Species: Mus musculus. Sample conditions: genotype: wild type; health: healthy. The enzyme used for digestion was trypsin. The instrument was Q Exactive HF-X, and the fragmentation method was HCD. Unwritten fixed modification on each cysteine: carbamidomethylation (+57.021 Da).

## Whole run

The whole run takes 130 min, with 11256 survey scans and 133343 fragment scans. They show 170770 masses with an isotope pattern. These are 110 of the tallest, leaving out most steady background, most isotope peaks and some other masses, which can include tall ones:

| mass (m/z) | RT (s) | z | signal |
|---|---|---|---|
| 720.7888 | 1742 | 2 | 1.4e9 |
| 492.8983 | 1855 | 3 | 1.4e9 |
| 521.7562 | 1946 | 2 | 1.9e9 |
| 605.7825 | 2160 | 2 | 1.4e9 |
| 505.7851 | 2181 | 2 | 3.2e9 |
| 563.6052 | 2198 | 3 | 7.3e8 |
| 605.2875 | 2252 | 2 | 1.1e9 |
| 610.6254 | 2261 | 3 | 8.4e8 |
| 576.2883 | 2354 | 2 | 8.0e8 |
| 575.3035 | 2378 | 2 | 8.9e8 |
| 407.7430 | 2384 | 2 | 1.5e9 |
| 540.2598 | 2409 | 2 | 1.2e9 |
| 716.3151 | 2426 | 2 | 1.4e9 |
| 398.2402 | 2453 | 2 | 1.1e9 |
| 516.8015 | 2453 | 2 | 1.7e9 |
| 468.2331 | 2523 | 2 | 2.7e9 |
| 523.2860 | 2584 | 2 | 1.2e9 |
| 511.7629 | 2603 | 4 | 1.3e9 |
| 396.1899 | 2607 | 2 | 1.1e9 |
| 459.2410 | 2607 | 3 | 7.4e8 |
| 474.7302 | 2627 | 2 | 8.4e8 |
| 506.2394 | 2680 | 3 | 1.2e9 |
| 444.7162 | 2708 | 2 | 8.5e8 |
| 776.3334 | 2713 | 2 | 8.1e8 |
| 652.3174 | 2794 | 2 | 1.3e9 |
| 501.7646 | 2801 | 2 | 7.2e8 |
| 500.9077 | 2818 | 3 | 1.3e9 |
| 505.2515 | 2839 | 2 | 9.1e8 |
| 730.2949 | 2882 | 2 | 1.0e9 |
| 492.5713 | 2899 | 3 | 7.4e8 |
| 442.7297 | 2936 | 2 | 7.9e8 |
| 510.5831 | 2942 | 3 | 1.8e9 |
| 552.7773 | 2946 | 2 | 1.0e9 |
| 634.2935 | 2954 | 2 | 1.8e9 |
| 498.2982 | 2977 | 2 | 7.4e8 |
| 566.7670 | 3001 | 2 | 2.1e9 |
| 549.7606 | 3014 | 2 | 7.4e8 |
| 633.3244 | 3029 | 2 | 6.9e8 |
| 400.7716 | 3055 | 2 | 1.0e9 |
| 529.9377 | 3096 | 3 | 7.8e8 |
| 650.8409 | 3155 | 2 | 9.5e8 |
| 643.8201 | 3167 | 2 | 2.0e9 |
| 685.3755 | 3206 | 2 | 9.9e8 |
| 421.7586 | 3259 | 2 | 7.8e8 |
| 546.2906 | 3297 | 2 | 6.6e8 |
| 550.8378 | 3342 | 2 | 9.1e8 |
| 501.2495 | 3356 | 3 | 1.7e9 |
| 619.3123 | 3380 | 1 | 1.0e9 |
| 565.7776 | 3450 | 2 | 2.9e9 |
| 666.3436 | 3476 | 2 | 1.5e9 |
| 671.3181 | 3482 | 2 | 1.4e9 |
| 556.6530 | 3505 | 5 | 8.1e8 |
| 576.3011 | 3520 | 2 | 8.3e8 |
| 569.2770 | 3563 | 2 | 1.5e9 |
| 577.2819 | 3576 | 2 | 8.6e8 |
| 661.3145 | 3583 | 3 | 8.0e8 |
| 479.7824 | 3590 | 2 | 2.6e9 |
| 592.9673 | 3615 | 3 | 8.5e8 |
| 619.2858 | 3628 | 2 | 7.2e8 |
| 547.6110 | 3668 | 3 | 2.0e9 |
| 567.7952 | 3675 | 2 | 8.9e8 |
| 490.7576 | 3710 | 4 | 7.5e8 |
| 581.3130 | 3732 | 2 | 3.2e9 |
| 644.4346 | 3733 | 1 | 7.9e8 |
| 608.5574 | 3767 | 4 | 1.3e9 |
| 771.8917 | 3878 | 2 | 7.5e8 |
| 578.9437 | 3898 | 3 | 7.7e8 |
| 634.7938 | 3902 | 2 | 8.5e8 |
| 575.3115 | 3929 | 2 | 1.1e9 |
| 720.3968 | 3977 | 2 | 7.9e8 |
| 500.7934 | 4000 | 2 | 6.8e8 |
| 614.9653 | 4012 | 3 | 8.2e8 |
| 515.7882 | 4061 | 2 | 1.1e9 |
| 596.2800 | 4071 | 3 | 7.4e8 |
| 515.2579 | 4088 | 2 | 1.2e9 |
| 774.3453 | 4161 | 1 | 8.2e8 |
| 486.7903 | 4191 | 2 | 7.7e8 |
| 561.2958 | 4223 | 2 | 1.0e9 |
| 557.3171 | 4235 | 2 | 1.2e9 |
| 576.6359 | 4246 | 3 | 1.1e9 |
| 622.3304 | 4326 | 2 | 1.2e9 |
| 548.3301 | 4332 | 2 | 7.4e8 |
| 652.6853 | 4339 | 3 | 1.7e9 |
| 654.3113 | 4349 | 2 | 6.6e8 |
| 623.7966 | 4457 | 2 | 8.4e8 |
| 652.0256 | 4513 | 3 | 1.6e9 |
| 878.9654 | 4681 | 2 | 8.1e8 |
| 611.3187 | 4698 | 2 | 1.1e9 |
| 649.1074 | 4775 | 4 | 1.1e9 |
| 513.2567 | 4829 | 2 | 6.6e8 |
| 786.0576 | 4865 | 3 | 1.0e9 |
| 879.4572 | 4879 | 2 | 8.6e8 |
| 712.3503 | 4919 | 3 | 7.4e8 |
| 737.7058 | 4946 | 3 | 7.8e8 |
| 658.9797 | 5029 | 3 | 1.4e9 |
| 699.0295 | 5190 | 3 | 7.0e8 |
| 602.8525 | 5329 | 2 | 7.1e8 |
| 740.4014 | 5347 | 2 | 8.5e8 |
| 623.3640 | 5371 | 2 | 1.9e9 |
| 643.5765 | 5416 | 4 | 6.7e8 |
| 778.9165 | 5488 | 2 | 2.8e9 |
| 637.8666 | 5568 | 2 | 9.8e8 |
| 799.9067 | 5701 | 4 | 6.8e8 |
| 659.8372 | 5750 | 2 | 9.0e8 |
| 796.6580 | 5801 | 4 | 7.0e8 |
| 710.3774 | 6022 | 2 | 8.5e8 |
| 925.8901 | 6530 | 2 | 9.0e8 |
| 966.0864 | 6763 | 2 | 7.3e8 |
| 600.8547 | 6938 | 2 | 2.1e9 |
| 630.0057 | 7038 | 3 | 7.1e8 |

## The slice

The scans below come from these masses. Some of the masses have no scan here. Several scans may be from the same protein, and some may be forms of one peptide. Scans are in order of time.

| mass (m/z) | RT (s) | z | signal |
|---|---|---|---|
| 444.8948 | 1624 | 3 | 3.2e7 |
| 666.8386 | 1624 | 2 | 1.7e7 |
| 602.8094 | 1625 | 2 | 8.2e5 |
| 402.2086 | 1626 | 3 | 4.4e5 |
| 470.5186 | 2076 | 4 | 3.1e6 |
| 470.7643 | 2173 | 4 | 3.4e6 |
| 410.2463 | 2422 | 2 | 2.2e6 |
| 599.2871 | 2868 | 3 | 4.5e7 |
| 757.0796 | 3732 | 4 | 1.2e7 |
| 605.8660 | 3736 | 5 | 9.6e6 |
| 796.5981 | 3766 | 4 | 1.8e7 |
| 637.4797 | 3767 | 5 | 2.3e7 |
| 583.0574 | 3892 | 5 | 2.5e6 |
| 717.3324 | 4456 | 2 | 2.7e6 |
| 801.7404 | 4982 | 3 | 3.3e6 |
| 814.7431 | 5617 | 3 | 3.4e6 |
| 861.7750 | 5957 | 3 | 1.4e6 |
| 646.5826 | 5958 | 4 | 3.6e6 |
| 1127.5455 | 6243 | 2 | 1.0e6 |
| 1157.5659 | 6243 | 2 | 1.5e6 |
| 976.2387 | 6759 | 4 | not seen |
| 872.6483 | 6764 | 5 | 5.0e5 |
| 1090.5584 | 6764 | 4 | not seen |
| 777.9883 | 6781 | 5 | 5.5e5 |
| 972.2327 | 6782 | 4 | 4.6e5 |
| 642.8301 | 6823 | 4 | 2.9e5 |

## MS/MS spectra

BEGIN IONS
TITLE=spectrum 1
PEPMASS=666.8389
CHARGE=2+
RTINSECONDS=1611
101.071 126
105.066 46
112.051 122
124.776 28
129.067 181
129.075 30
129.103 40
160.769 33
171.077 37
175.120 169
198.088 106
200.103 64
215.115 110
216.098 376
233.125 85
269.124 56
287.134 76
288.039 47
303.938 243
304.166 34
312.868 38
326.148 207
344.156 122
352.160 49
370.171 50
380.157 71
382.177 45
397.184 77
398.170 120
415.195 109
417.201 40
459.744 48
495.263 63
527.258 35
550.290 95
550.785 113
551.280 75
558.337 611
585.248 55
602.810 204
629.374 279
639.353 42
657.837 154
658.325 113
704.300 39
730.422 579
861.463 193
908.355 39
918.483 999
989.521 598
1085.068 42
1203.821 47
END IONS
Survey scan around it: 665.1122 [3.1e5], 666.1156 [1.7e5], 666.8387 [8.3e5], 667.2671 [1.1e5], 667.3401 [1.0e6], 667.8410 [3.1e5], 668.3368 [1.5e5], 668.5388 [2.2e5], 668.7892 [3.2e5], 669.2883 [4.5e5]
Assignment: GASQAGMTAPGTKR
Probability correct: 99%
Peak identities:
y1 +R 175.120
y5 558.337
y6 +A 629.374
y7 +T 730.422
y8 +M 861.463
y9 +G 918.483
y9++ 459.744
y10 +A 989.521
y10++ 495.263
y12++ +SQ 602.810
b2 +GA 129.067
b3 +S 216.098
b4 +Q 344.156
b5 +A 415.195
b8 +GMT 704.300
y11-H2O++ 550.290
y11-NH3++ 550.785
b3-H2O 198.088
b4-H2O 326.148
b5-H2O 397.184
b5-NH3 398.170
b7-H2O 585.248
a2 101.071
precursor-H2O++ 657.837
precursor-NH3++ 658.325
internal QA 200.103
internal ASQ-H2O 269.124
internal ASQ 287.134

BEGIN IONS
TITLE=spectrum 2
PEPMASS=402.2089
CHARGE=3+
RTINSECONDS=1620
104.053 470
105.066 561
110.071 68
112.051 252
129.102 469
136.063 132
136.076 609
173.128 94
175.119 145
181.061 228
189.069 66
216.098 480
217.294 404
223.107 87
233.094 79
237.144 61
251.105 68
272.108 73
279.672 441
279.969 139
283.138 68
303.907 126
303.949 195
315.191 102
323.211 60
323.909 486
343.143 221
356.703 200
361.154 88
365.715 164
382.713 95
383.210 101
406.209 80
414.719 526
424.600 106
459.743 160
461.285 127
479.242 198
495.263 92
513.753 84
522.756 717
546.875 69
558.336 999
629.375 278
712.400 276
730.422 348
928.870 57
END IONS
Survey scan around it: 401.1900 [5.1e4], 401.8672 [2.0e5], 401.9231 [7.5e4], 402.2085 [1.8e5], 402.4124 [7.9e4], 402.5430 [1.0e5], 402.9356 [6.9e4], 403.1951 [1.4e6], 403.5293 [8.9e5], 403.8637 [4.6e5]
Relative to scan 1, the neutral mass is about 128.06 Da lighter. The two peak together, so the shorter may have broken off the longer in the ion source. The peaks in common include scan 1's y1, y5, y6, y7, y9++ and y10++. Shifted by that mass: scan 1's b4 to 216.098 (b2 here).
Assignment: SQAGMTAPGTKR
Probability correct: 99%
Peak identities:
y1 +R 175.119
y4 +GTK 461.285
y5 +P 558.336
y5++ 279.672
y6 +A 629.375
y6++ 315.191
y7 +T 730.422
y7++ 365.715
y9++ +GM 459.743
y10++ +A 495.263
b2 +SQ 216.098
internal AGMT 361.154
imm M 104.053

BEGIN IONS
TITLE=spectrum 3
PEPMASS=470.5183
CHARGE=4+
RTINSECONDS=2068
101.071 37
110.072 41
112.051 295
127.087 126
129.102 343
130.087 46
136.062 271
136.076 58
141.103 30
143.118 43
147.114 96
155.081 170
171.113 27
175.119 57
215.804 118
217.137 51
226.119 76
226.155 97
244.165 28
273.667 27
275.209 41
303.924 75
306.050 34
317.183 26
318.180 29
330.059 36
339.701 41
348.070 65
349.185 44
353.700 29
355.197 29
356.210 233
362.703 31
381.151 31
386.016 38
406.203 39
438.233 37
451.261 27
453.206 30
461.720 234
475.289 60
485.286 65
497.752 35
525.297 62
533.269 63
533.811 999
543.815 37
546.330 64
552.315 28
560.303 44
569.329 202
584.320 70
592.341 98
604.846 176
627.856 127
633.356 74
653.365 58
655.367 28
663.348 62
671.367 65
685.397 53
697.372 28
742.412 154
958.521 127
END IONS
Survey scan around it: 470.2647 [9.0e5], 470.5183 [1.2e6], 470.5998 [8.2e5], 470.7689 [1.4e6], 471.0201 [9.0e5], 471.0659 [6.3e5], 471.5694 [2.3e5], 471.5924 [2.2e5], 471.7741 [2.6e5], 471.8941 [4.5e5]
Assignment: KPLGSSTAAPQRPIATQR
Probability correct: 99%
Peak identities:
y1 +R 175.119
y6 685.397
y8++ +QR 485.286
y9++ +P 533.811
y9+++ 356.210
y10++ +A 569.329
y11++ +A 604.846
y12++ +T 655.367
y17+++ 584.320
b2 +KP 226.155
b7 671.367
b8 +A 742.412
y9-NH3++ 525.297
b6-H2O 552.315
b7-H2O 653.365
b8-H2O++ 362.703
internal PLGS 355.197
imm Q 101.071
Probable co-eluting peptide: GPAPKPDLSAAEKK/3 at m/z 470.27, with y1 147.114, b2 155.081, b3 226.119, y2 275.209, y4 475.289, y6 633.356, b7 663.348, y9 958.521

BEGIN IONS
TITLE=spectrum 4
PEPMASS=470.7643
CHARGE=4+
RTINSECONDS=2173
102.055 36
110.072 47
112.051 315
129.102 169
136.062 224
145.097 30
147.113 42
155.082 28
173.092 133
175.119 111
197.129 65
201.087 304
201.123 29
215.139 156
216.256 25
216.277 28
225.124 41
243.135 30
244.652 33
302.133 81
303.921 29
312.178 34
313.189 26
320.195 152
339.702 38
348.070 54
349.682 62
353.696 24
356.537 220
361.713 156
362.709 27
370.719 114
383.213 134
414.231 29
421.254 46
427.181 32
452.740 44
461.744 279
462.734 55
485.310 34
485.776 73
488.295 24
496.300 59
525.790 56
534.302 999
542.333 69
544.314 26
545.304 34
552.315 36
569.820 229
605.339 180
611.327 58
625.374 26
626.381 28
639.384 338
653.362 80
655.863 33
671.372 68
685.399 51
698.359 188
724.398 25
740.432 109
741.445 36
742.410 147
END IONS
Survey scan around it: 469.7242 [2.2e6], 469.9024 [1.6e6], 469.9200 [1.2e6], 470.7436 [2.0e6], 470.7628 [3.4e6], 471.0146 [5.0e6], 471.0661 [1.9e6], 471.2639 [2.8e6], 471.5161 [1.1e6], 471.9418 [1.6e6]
Relative to scan 3, the neutral mass is about 0.98 Da heavier. Recurring here: scan 3's b7, b8, y1 and y6. Moved by the same mass, divided by the ion's charge: scan 3's y8++ to 485.776, y9++ to 534.302, y9+++ to 356.537, y10++ to 569.820, y11++ to 605.339.
Assignment: KPLGSSTAAPQ[+0.9840]RPIATQR
Probability correct: 90%
Peak identities:
y1 +R 175.119
y6 685.399
y7++ +R 421.254
y8++ +Q[+0.9840] 485.776
y9++ +P 534.302
y9+++ 356.537
y10++ +A 569.820
y11++ +A 605.339
y12++ +T 655.863
b7 671.372
b8 +A 742.410
y9-NH3++ 525.790
b6-H2O 552.315
b7-H2O 653.362
b8-H2O 724.398

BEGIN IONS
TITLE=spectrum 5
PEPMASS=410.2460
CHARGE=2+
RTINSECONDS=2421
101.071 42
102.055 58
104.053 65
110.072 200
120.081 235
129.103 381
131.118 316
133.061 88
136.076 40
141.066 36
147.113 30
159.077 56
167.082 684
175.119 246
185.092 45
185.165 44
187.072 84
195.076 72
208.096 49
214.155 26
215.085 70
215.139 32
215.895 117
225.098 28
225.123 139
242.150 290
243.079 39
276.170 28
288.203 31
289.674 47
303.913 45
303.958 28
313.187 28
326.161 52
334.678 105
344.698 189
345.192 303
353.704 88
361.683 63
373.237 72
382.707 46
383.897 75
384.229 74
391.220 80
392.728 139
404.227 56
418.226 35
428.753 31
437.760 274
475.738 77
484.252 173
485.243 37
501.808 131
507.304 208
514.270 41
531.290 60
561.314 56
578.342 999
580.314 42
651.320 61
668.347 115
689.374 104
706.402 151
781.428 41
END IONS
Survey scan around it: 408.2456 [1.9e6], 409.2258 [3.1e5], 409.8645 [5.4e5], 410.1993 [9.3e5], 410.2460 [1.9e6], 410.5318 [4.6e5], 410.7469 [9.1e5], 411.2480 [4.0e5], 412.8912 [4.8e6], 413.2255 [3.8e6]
Assignment: LQAGFKR
Probability correct: 90%
Peak identities:
y1 +R 175.119
y4 +GFK 507.304
y5 +A 578.342
y5++ 289.674
y6 +Q 706.402
y6++ 353.704
b2 +LQ 242.150
b3 +A 313.187
y5-NH3 561.314
y6-NH3 689.374
y6-NH3++ 345.192
b2-NH3 225.123
a2 214.155
internal AGFK 404.227
imm Q 101.071
imm F 120.081

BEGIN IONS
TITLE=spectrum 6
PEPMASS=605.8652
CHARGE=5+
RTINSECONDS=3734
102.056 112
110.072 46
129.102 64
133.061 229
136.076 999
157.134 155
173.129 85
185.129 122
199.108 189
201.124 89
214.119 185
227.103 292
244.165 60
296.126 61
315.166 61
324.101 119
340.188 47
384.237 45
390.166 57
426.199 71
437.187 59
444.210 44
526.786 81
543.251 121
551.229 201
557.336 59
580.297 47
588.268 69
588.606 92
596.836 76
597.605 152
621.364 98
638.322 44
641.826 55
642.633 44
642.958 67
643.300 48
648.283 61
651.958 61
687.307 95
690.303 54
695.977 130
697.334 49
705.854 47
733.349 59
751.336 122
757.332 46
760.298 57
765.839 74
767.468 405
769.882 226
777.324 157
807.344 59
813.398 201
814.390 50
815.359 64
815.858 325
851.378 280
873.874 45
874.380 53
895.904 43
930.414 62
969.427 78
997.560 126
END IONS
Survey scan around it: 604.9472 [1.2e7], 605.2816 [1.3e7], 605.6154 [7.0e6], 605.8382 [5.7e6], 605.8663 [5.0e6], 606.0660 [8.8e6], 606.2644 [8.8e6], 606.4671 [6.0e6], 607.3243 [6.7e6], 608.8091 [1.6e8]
Assignment: YCLNPEYPELSEPTHNHHPHNYYN
Probability correct: 99%
Peak identities:
y1 +N 133.061
y2 +Y 296.126
y6 807.344
y12++ 765.839
y14++ +SE 873.874
y15++ +L 930.414
y17+++ +PE 695.977
b2 +YC 324.101
b3 +L 437.187
b4 +N 551.229
b5 +P 648.283
b6 +E 777.324
b6-NH3 760.298
internal PEL 340.188
internal PEY 390.166
imm E 102.056
imm H 110.072
imm Y 136.076
y14++ 13C 874.380

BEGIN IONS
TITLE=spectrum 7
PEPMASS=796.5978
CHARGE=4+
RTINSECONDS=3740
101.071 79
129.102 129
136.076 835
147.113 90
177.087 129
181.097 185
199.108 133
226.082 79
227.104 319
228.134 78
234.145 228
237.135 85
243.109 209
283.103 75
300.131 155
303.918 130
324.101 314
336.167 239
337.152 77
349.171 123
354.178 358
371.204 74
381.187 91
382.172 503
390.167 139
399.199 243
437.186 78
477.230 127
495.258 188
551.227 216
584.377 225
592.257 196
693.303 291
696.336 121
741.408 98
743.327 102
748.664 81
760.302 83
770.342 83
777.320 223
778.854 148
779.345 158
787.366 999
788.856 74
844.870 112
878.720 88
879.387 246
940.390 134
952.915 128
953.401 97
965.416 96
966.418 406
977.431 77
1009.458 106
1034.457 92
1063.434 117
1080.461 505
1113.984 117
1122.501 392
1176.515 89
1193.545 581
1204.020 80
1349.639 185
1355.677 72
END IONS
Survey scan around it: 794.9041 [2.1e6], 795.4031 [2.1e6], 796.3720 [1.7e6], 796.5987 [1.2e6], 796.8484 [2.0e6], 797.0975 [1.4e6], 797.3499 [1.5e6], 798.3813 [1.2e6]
Relative to scan 6, the neutral mass is about 158.07 Da heavier. The peaks in common include that scan's b2, b3, b4 and b6. Shifted by that mass, divided by the ion's charge: that scan's y6 to 965.416 (y8 here), y12++ to 844.870 (y14++ here), y14++ to 952.915 (y16++ here), y15++ to 1009.458 (y17++ here), y17+++ to 748.664 (y19+++ here).
Assignment: YCLNPEYPELSEPTHNHHPHNYYNSA
Probability correct: 90%
Peak identities:
y2 +SA 177.087
y8 965.416
y14++ 844.870
y16++ +SE 952.915
y17++ +L 1009.458
y19++ +PE 1122.501
y19+++ 748.664
y20++ +Y 1204.020
b2 +YC 324.101
b3 +L 437.186
b4 +N 551.227
b6 +PE 777.320
b7 +Y 940.390
y19-NH3++ 1113.984
b6-NH3 760.302
internal PTH 336.167
internal PEY 390.167
imm Y 136.076

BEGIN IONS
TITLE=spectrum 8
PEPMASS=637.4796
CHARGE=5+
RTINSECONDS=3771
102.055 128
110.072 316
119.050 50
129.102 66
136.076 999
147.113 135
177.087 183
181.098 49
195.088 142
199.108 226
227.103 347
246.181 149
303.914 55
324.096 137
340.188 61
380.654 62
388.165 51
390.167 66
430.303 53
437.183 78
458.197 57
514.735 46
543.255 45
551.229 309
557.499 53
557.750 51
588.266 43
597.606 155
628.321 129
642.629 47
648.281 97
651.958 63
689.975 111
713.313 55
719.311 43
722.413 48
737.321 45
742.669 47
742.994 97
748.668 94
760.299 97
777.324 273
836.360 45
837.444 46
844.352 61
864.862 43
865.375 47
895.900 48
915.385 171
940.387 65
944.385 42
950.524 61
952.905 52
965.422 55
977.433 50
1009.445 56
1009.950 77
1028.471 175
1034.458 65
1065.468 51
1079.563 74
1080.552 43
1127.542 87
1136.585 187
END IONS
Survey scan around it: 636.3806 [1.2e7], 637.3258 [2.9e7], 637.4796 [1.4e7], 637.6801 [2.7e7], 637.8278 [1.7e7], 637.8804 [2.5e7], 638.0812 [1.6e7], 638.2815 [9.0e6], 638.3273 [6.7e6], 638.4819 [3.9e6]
The same neutral mass as scan 7, in a different charge state. Recurring here: scan 7's b3, b4, b6, b7, y2, y16++, y17++ and y19+++.
Assignment: YCLNPEYPELSEPTHNHHPHNYYNSA
Probability correct: 90%
Peak identities:
y2 +SA 177.087
y16++ 952.905
y17++ +L 1009.445
y19+++ +PE 748.668
b3 +YCL 437.183
b4 +N 551.229
b5 +P 648.281
b6 +E 777.324
b7 +Y 940.387
y14-NH3++ 836.360
y16-NH3++ 944.385
b6-NH3 760.299
internal PT-H2O 181.098
internal PT 199.108
internal PE 227.103
internal PEL 340.188
internal CLN 388.165
internal PEY 390.167
imm E 102.055
imm H 110.072
imm Y 136.076
y17++ 13C 1009.950
Probable co-eluting peptide: HGEIDYEAIVK/2 at m/z 637.33, with y1 147.113, b2 195.088, y2 246.181, y4 430.303, y6 722.413, b7 844.352, b8 915.385, y8 950.524, b9 1028.471, y9 1079.563, b10 1127.542, y10 1136.585

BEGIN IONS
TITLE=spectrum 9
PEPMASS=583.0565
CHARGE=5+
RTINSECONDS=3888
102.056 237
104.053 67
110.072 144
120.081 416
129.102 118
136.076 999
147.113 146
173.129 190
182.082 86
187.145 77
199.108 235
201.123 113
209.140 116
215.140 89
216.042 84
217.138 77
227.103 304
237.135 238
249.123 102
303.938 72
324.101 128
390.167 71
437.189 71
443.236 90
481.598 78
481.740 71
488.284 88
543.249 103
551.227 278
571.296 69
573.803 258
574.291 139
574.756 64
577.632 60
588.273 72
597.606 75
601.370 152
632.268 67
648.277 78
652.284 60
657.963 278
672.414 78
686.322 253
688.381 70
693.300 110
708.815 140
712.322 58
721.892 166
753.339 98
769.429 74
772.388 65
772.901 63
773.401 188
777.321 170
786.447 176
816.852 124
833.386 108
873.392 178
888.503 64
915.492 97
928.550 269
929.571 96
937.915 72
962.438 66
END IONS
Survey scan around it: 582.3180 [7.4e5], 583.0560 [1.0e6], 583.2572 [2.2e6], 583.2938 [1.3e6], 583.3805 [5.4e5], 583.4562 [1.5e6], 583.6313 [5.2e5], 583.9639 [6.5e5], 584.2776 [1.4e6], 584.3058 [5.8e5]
Against scan 6, the neutral mass is about 114.04 Da lighter. The peaks in common include that scan's b2, b3, b4, b5 and b6. Shifted by that mass, divided by the ion's charge: scan 6's y2 to 182.082 (y1 here), y6 to 693.300 (y5 here), y12++ to 708.815 (y11++ here), y14++ to 816.852 (y13++ here), y15++ to 873.392 (y14++ here).
Assignment: YCLNPEYPELSEPTHNHHPHNYY
Probability correct: 99%
Peak identities:
y1 +Y 182.082
y5 693.300
y11++ 708.815
y13++ +SE 816.852
y14++ +L 873.392
y15++ +E 937.915
y16+++ +P 657.963
y17+++ +Y 712.322
b2 +YC 324.101
b3 +L 437.189
b4 +N 551.227
b5 +P 648.277
b6 +E 777.321
internal PEY 390.167
imm E 102.056
imm H 110.072
imm Y 136.076

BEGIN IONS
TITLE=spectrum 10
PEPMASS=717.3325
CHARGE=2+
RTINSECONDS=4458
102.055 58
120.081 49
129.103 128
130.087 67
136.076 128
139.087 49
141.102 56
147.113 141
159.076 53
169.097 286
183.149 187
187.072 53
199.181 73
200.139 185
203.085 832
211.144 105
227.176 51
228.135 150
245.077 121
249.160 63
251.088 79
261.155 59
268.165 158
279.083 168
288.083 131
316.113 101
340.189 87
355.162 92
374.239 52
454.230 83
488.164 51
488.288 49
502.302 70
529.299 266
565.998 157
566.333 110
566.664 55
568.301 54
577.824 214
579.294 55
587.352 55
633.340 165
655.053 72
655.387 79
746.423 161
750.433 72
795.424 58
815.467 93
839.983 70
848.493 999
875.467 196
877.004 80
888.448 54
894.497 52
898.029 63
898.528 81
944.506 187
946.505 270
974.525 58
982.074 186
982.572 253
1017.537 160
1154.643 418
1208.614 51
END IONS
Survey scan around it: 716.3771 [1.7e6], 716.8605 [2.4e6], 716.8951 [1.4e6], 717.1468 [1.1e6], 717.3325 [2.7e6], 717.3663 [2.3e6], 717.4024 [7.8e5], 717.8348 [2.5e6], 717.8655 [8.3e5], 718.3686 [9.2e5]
Assignment: GDDEAAELMQQVK
Probability correct: 99%
Peak identities:
y1 +K 147.113
y3 +QV 374.239
y4 +Q 502.302
y5 +M 633.340
y6 +L 746.423
y7 +E 875.467
y8 +A 946.505
y9 +A 1017.537
b3 +GDD 288.083
b5 +EA 488.164
y1-H2O 129.103
y1-NH3 130.087
imm E 102.055

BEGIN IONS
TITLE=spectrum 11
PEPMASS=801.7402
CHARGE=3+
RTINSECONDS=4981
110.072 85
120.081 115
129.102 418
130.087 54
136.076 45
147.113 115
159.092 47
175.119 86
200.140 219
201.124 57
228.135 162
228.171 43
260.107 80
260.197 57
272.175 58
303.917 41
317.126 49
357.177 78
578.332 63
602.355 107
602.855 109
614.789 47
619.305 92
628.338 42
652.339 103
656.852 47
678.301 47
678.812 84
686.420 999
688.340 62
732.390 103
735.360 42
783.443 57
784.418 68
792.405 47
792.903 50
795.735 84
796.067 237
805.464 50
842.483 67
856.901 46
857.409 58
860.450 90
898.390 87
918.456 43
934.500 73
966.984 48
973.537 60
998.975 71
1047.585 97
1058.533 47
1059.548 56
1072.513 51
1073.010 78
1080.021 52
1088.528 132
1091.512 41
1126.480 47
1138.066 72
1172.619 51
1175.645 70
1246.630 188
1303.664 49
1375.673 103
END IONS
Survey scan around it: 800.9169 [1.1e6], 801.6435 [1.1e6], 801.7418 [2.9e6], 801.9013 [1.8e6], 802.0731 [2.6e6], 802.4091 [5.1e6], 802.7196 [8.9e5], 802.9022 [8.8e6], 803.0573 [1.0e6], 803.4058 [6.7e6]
Assignment: KVNESTQNW[+3.9949]HQLENIGNFIK
Probability correct: 80%
Competing matches: another sequence or form, probability 20%
Peak identities:
y1 +K 147.113
y2 +I 260.197
y5 +GNF 578.332
y7 +NI 805.464
y8 +E 934.500
y9 +L 1047.585
y10 +Q 1175.645
y11++ +H 656.852
y16++ 966.984
y18++ +NE 1088.528
y19++ +V 1138.066
b2 +KV 228.171
b9 1091.512
b10++ +H 614.789
b12++ +QL 735.360
b14++ +EN 856.901
b17++ +IGN 998.975
b18++ +F 1072.513
y1-H2O 129.102
y1-NH3 130.087
y18-NH3++ 1080.021
precursor-H2O+++ 795.735
precursor-NH3+++ 796.067
internal LEN 357.177
imm H 110.072
imm F 120.081
imm W 159.092
b14++ 13C 857.409
b18++ 13C 1073.010

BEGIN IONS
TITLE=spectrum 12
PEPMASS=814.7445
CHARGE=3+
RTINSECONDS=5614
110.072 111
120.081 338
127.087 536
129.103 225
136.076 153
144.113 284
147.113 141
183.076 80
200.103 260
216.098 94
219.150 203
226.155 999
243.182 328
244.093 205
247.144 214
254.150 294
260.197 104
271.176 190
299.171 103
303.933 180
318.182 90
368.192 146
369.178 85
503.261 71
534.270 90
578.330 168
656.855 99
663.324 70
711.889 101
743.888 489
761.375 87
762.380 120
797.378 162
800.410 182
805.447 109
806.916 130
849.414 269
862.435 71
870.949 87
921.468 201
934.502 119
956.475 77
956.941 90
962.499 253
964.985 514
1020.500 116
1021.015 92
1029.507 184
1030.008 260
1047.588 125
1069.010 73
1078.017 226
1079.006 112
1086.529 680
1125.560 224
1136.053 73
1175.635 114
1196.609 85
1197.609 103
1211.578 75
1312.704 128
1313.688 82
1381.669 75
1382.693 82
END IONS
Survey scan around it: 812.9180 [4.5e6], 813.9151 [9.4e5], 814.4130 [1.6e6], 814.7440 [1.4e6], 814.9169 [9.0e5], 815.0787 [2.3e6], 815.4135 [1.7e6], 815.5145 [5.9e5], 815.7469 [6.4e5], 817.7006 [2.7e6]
Assignment: K[+43.0058]VNESTQNWHQLENIGNFIK
Probability correct: 90%
Peak identities:
y1 +K 147.113
y2 +I 260.197
y5 +GNF 578.330
y8 +ENI 934.502
y9 +L 1047.588
y10 +Q 1175.635
y11 +H 1312.704
y11++ 656.855
y13++ +NW 806.916
y14++ +Q 870.949
y15++ +T 921.468
y16++ +S 964.985
y17++ +E 1029.507
y18++ +N 1086.529
y19++ +V 1136.053
b2 +K[+43.0058]V 271.176
y1-H2O 129.103
y14-NH3++ 862.435
y16-NH3++ 956.475
y17-H2O++ 1020.500
y18-NH3++ 1078.017
b2-NH3 254.150
b2-H2O++ 127.087
b3-NH3 368.192
a1 144.113
a2 243.182
internal NE-CO 216.098
internal NE 244.093
imm H 110.072
imm F 120.081
y17++ 13C 1030.008

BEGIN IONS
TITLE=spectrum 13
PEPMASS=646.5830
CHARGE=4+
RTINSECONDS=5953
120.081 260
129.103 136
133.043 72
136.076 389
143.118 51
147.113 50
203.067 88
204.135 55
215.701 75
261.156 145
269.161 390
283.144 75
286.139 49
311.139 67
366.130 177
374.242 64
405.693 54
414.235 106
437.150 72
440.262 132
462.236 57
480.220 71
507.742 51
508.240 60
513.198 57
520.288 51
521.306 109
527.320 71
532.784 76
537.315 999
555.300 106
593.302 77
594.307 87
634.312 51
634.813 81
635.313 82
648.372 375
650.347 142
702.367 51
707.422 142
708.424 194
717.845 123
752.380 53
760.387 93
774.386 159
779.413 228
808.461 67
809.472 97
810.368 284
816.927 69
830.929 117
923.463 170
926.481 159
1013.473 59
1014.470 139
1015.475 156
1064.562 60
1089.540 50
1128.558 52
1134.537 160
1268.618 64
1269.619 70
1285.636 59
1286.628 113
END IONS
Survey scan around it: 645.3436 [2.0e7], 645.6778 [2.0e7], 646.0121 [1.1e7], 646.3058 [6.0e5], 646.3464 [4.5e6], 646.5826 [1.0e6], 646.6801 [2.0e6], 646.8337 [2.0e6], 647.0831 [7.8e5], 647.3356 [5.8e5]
Assignment: RIGNNFM[+15.9949]DGLKDGIILCEFINK
Probability correct: 99%
Peak identities:
y1 +K 147.113
y2 +N 261.156
y3 +I 374.242
y4 +F 521.306
y5 +E 650.347
y6++ +C 405.693
y7 +L 923.463
y7++ 462.236
b5 555.300
b6 +F 702.367
b10 1134.537
b13++ +KDG 717.845
b14++ +I 774.386
b15++ +I 830.929
y1-H2O 129.103
internal DGL 286.139
internal DGLK 414.235
internal CEF 437.150
imm F 120.081
imm C(cam) 133.043
Probable co-eluting peptide: SDYFMPFSIGK/2 at m/z 646.31, with b2 203.067, y2 204.135, b3 366.130, b4 513.198, y6 648.372, y7 779.413, y8 926.481, y9 1089.540

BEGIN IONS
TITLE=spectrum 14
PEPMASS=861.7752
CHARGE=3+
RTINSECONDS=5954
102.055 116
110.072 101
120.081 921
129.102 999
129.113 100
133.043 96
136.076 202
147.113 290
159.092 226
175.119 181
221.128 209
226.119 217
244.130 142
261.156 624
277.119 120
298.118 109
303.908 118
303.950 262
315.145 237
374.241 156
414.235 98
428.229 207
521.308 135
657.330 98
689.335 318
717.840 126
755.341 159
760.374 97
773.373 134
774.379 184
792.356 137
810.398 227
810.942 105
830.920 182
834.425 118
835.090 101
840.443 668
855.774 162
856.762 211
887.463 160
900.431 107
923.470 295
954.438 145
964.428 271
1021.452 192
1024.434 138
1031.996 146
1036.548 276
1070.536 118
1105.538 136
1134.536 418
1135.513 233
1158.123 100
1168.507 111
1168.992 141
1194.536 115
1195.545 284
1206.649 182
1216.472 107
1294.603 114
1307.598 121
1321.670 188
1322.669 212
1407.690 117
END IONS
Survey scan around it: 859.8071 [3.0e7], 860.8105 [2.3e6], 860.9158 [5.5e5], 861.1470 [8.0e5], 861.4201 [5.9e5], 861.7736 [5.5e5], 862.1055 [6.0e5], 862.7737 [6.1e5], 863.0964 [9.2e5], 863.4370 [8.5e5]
Same neutral mass as scan 13, in a different charge state and at about the same time. The peaks in common include scan 13's b13++, b14++, b15++, y1, y2, y3, y4 and y7.
Assignment: RIGNNFM[+15.9949]DGLKDGIILCEFINK
Probability correct: 99%
Peak identities:
y1 +K 147.113
y2 +N 261.156
y3 +I 374.241
y4 +F 521.308
y7 +LCE 923.470
y8 +I 1036.548
y10 +GI 1206.649
y11 +D 1321.670
b4++ 221.128
b8 964.428
b9 +G 1021.452
b10 +L 1134.536
b12++ +KD 689.335
b13++ +G 717.840
b14++ +I 774.379
b15++ +I 830.920
b16++ +L 887.463
b18++ +CE 1031.996
b19++ +F 1105.538
y1-H2O 129.102
y2-NH3 244.130
y6-H2O 792.356
b8-CH4SO 900.431
b10-CH4SO 1070.536
a1 129.113
precursor-CH4SO+++ 840.443
precursor-H2O+++ 855.774
internal EF 277.119
internal DGLK 414.235
imm E 102.055
imm F 120.081
imm C(cam) 133.043
y11 13C 1322.669

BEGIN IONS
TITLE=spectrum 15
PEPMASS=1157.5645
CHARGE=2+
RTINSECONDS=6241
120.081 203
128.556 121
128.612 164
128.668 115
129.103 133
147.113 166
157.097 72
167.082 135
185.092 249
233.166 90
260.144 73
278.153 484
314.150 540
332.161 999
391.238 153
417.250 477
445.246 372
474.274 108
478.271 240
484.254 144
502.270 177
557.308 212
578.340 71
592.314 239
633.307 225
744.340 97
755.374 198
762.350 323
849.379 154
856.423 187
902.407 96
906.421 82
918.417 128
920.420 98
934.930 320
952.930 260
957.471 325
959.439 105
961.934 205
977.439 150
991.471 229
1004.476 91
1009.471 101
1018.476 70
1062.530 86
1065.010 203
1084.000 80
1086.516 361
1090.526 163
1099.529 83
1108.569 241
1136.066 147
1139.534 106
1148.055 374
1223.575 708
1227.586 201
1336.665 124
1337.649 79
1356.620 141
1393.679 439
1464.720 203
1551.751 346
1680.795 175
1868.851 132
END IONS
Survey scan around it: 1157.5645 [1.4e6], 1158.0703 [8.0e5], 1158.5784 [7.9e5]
Assignment: VNESTQNWHQLENIGNFIK[+43.0058]
Probability correct: 20%
Competing matches: PSFFSVSPQDCQFALGGRGQK picked at isotope +1, probability 20%; [+43.0058]-VNESTQNWHQLENIGNFIK, probability 5%; another sequence or form, probability 55%
Peak identities for the first candidate:
b8 959.439
b11 +HQL 1337.649
y18-NH3++ 1099.529
imm F 120.081

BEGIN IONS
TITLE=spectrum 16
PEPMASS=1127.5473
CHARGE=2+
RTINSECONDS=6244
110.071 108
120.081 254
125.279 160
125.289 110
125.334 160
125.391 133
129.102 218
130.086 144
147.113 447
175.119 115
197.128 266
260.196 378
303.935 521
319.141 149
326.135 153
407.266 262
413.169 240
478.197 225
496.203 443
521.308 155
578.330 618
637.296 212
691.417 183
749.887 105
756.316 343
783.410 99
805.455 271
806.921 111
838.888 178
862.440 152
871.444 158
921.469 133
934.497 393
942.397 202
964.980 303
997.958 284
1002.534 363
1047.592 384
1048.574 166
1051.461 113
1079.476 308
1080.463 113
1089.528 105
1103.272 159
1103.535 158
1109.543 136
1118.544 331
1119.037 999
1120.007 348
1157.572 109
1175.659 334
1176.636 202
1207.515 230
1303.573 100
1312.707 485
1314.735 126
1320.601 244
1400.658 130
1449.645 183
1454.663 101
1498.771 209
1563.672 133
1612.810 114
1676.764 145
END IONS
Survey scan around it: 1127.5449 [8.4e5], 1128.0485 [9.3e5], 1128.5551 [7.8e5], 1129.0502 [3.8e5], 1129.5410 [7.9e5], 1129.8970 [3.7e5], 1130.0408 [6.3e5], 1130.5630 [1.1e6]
Against scan 12, the neutral mass is about 188.13 Da lighter. Recurring here: that scan's y5, y8, y9, y10, y11, y13++, y15++ and y16++.
Assignment: VN[-17.0265]ESTQNWHQLENIGNFIK
Probability correct: 70%
Competing matches: another sequence or form, probability 30%
Peak identities:
y1 +K 147.113
y2 +I 260.196
y3 +F 407.266
y4 +N 521.308
y5 +G 578.330
y6 +I 691.417
y7 +N 805.455
y8 +E 934.497
y9 +L 1047.592
y10 +Q 1175.659
y11 +H 1312.707
y12 +W 1498.771
y12++ 749.887
y13 +N 1612.810
y13++ 806.921
y15++ +TQ 921.469
y16++ +S 964.980
b3 +VN[-17.0265]E 326.135
b4 +S 413.169
b7 +TQN 756.316
b8 +W 942.397
b10 +HQ 1207.515
b11 +L 1320.601
b12 +E 1449.645
b13 +N 1563.672
b14 +I 1676.764
b14++ 838.888
b17++ +GNF 997.958
y1-H2O 129.102
y1-NH3 130.086
y14-NH3++ 862.440
b5-H2O 496.203
b11-NH3 1303.573
precursor-H2O++ 1118.544
precursor-NH3++ 1119.037
internal GNF 319.141
imm H 110.071
imm F 120.081

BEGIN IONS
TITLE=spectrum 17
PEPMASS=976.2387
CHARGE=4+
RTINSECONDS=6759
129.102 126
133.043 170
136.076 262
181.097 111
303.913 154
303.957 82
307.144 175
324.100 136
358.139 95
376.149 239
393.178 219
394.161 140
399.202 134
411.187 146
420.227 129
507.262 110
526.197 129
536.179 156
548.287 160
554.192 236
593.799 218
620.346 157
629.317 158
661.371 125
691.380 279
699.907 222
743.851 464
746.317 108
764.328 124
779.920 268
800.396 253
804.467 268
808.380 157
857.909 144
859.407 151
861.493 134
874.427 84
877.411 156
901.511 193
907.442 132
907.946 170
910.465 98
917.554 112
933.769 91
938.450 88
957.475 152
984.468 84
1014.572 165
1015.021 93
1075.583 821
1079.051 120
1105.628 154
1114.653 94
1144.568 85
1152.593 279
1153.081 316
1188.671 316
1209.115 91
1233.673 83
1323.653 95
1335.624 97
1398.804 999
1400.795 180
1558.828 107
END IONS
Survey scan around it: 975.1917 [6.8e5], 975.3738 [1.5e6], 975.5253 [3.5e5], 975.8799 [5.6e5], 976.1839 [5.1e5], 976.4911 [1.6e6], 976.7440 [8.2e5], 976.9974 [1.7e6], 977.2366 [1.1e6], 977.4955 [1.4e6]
Assignment: YGVKPHDIFEANDLFENTNH[+15.9949]TQVQ[-17.0265]STLLALASMAK
Probability correct: 40%
Competing matches: another sequence or form, probability 60%
Peak identities:
y5 507.262
y6 +L 620.346
y7 +A 691.380
y8 +L 804.467
y9 +L 917.554
y11 +ST 1105.628
b7++ 399.202
b10++ +IFE 593.799
b11++ +A 629.317
b13++ +ND 743.851
b14++ +L 800.396
b16++ +FE 938.450
y1-H2O 129.102
imm Y 136.076

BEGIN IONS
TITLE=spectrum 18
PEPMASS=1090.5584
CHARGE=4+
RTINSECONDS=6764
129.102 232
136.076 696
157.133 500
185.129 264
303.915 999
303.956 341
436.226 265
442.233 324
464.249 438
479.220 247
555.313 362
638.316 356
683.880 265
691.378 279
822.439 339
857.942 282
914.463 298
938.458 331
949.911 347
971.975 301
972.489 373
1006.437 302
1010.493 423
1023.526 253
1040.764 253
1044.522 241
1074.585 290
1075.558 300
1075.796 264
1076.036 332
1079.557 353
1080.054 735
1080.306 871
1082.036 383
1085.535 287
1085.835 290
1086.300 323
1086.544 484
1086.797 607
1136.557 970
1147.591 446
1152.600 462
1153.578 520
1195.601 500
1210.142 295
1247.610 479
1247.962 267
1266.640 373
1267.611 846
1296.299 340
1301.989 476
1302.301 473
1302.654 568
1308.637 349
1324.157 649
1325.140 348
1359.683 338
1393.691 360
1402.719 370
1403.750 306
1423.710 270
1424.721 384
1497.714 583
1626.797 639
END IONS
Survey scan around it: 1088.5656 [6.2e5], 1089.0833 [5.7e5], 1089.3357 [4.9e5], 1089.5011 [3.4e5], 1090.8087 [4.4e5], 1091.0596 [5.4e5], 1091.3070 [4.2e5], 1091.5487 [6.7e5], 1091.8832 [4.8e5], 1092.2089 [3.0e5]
Assignment: AITK[+43.0058]YGVKPHDIFEANDLFENTNHTQVQSTLLALASMAK
Probability correct: 25%
Competing matches: AITKYGVK[+43.0058]PHDIFEANDLFENTNHTQVQSTLLALASMAK, probability 10%; another sequence or form, probability 65%
The fragments leave the site open.
Peak identities for the first candidate:
y4 436.226
y7 +ALA 691.378
y21++ 1152.600
y23++ +DL 1266.640
y26++ +EAN 1423.710
b2 +AI 185.129
b12++ 683.880
b16++ 914.463
b17++ +D 971.975
b28+++ 1085.535
y1-H2O 129.102
a2 157.133
precursor-NH3++++ 1086.300
imm Y 136.076
precursor-NH3++++ 13C 1086.544
precursor-NH3++++ 13C2 1086.797

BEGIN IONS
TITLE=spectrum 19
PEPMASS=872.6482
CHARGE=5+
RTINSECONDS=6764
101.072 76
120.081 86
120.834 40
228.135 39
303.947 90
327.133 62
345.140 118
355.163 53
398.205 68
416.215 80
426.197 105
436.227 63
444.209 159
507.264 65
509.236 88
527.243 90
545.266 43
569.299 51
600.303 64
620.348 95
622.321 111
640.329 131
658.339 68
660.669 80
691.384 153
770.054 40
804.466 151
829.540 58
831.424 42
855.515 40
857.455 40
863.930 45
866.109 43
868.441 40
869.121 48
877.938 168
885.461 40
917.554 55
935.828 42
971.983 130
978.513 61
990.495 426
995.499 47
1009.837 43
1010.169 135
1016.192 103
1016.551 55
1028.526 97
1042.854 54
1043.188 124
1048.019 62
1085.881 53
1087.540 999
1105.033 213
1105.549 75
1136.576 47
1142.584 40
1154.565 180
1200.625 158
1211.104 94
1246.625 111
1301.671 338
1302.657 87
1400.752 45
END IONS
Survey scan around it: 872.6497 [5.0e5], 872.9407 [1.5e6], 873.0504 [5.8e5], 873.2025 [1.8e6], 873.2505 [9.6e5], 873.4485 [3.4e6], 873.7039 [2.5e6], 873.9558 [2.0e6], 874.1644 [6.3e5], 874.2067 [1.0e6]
Assignment: [+43.0058]-AITKYGVKPHDIFEANDLFENTNHTQVQSTLLALASMAK
Probability correct: 15%
Competing matches: AITK[+43.0058]YGVKPHDIFEANDLFENTNHTQVQSTLLALASMAK, probability 10%; another sequence or form, probability 75%
The fragments leave the site open.
Peak identities for the first candidate:
y4 436.227
y5 +A 507.264
y7 +AL 691.384
y8 +L 804.466
y9 +L 917.554
y35+++ 1301.671
b2 +[+43.0058]-AI 228.135
b5 +TKY 620.348
b15++ 857.455
b17++ +ND 971.983
b18++ +L 1028.526
b26+++ 1009.837
b27+++ +V 1042.854
y22-NH3++ 1200.625
internal ENT-H2O 327.133
internal ENT 345.140
internal VQST 416.215
imm Q 101.072
imm F 120.081
b26+++ 13C 1010.169
b27+++ 13C 1043.188

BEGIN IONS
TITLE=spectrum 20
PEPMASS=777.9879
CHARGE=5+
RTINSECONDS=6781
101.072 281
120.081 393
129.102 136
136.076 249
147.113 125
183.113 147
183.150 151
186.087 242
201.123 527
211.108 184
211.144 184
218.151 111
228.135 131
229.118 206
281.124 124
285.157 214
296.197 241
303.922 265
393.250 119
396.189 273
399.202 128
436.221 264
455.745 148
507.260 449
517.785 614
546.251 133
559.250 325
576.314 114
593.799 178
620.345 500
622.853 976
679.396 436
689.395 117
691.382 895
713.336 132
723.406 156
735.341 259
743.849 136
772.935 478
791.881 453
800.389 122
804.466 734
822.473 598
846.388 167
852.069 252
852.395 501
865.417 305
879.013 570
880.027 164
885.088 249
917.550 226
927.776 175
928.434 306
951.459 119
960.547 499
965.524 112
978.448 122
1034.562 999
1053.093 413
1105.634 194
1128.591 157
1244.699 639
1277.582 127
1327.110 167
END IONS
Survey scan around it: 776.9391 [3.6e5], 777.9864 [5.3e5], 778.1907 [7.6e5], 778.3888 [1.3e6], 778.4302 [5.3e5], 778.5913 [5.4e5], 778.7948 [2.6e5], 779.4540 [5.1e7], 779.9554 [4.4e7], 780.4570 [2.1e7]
Assignment: no peptide assigned

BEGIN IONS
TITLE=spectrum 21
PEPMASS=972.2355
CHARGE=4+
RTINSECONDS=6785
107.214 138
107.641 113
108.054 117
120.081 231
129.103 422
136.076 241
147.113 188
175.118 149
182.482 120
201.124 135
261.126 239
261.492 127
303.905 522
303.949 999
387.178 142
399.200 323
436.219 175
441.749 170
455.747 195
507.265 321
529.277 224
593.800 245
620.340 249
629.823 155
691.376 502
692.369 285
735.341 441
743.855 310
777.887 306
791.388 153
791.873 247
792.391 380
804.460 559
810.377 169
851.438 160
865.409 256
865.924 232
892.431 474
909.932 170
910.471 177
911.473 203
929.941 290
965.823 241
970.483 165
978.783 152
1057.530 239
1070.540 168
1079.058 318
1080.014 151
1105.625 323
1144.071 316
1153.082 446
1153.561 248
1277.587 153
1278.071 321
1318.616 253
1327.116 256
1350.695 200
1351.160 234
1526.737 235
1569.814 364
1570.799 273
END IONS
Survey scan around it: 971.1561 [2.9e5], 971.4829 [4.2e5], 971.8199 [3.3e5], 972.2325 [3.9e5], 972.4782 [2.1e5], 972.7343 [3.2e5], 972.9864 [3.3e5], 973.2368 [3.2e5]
Assignment: YGVKPHDIFEAN[-17.0265]DLFENTNHTQVQSTLLALASMAK
Probability correct: 60%
Competing matches: another sequence or form, probability 40%
Peak identities:
y1 +K 147.113
y4 +SMA 436.219
y5 +A 507.265
y6 +L 620.340
y7 +A 691.376
y8 +L 804.460
y11 +STL 1105.625
y20++ 1079.058
y25++ 1350.695
b7++ 399.200
b8 +I 910.471
b8++ 455.747
b9 +F 1057.530
b9++ 529.277
b10++ +E 593.800
b13++ +AN[-17.0265]D 735.341
b14++ +L 791.873
b15++ +F 865.409
b16++ +E 929.941
b22++ 1277.587
b23++ +V 1327.116
y1-H2O 129.103
y2-NH3 201.124
y20-NH3++ 1070.540
y21-NH3++ 1144.071
b23-NH3++ 1318.616
imm F 120.081
imm Y 136.076
b8 13C 911.473

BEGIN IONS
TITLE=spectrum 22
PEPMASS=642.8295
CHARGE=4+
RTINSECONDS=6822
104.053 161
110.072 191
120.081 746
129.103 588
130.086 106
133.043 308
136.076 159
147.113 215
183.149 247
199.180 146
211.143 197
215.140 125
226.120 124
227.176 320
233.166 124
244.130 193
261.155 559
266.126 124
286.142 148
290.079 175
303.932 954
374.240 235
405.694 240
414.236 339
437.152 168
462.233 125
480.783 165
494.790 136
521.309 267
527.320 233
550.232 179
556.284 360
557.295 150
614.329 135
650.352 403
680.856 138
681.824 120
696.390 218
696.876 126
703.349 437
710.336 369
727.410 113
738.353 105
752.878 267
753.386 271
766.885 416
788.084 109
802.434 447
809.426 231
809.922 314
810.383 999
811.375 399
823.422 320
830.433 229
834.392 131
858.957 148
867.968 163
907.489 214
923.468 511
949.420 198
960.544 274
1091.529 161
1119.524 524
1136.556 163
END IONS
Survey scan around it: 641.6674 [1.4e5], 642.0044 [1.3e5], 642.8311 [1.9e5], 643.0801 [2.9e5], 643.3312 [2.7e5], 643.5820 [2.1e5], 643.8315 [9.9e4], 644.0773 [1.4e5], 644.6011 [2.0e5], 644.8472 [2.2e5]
Compared with scan 13, the neutral mass is about 15.01 Da lighter. Shared peaks include scan 13's y1, y2, y3, y4, y5, y6++, y7 and y7++. Moved by the same mass, divided by the ion's charge: that scan's b10 to 1119.524, b13++ to 710.336, b14++ to 766.885, b15++ to 823.422.
Assignment: RIGNN[+0.9840]FMDGLKDGIILCEFINK
Probability correct: 60%
Competing matches: RIGN[+0.9840]NFMDGLKDGIILCEFINK, probability 35%
The fragments leave the site open.
Peak identities for the first candidate:
y1 +K 147.113
y2 +N 261.155
y3 +I 374.240
y4 +F 521.309
y5 +E 650.352
y6 +C 810.383
y6++ 405.694
y7 +L 923.468
y7++ 462.233
y15++ 867.968
b5 556.284
b6 +F 703.349
b7 +M 834.392
b8 +D 949.420
b10 +GL 1119.524
b12++ +KD 681.824
b13++ +G 710.336
b14++ +I 766.885
b15++ +I 823.422
y1-H2O 129.103
y1-NH3 130.086
y2-NH3 244.130
y15-H2O++ 858.957
a10 1091.529
internal II-CO 199.180
internal II 227.176
internal DGL 286.142
internal CE 290.079
internal DGLK 414.236
internal CEF 437.152
internal LCEF 550.232
imm M 104.053
imm F 120.081
imm C(cam) 133.043

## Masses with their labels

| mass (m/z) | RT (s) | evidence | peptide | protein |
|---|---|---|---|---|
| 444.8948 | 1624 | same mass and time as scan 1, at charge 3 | GASQAGMTAPGTKR | Cnn1 |
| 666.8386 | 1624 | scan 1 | GASQAGMTAPGTKR | Cnn1 |
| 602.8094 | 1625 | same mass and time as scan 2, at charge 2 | SQAGMTAPGTKR | Cnn1 |
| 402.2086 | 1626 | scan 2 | SQAGMTAPGTKR | Cnn1 |
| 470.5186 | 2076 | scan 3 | KPLGSSTAAPQRPIATQR | Mapre1 |
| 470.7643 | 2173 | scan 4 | KPLGSSTAAPQ[+0.9840]RPIATQR | Mapre1 |
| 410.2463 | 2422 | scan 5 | LQAGFKR | Mapre1 |
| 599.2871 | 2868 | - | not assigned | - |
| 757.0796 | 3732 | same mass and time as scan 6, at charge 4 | YCLNPEYPELSEPTHNHHPHNYYN | Cnn1 |
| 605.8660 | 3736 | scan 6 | YCLNPEYPELSEPTHNHHPHNYYN | Cnn1 |
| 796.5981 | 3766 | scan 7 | YCLNPEYPELSEPTHNHHPHNYYNSA | Cnn1 |
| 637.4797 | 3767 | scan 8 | YCLNPEYPELSEPTHNHHPHNYYNSA | Cnn1 |
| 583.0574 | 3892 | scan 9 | YCLNPEYPELSEPTHNHHPHNYY | Cnn1 |
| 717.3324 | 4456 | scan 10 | GDDEAAELMQQVK | Mapre1 |
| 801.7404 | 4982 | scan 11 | KVNESTQNW[+3.9949]HQLENIGNFIK (uncertain) | Cnn1, if the peptide is right |
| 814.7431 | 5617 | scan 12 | K[+43.0058]VNESTQNWHQLENIGNFIK | Cnn1 |
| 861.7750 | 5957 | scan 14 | RIGNNFM[+15.9949]DGLKDGIILCEFINK | Cnn1 |
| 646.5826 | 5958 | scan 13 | RIGNNFM[+15.9949]DGLKDGIILCEFINK | Cnn1 |
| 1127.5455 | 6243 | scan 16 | VN[-17.0265]ESTQNWHQLENIGNFIK (uncertain) | Cnn1, if the peptide is right |
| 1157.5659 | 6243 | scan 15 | VNESTQNWHQLENIGNFIK[+43.0058] (only a guess) | Cnn1, if the peptide is right |
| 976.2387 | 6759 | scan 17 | YGVKPHDIFEANDLFENTNH[+15.9949]TQVQ[-17.0265]STLLALASMAK (only a guess) | Cnn1, if the peptide is right |
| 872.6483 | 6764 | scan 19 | [+43.0058]-AITKYGVKPHDIFEANDLFENTNHTQVQSTLLALASMAK (only a guess) | Cnn1, if the peptide is right |
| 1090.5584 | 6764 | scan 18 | AITK[+43.0058]YGVKPHDIFEANDLFENTNHTQVQSTLLALASMAK (only a guess) | Cnn1, if the peptide is right |
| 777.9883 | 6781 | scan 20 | not assigned | - |
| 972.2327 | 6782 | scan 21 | YGVKPHDIFEAN[-17.0265]DLFENTNHTQVQSTLLALASMAK (uncertain) | Cnn1, if the peptide is right |
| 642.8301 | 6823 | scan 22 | RIGNN[+0.9840]FMDGLKDGIILCEFINK (site uncertain) | Cnn1 |

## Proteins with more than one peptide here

- Scans 1, 2, 6, 7, 8, 9, 12, 13, 14 and 22: 7 peptides of Calponin-1 (Cnn1, Q08091). These scans cover residues 45-66, 74-93, 213-226 and 272-297 of its 297 residues. Scans 11, 15, 16, 17, 18, 19 and 21 may belong here too.
- Scans 3, 4, 5 and 10: 3 peptides of Microtubule-associated protein RP/EB family member 1 (Mapre1, Q61166). These scans cover residues 78-84, 151-168 and 189-201 of its 268 residues.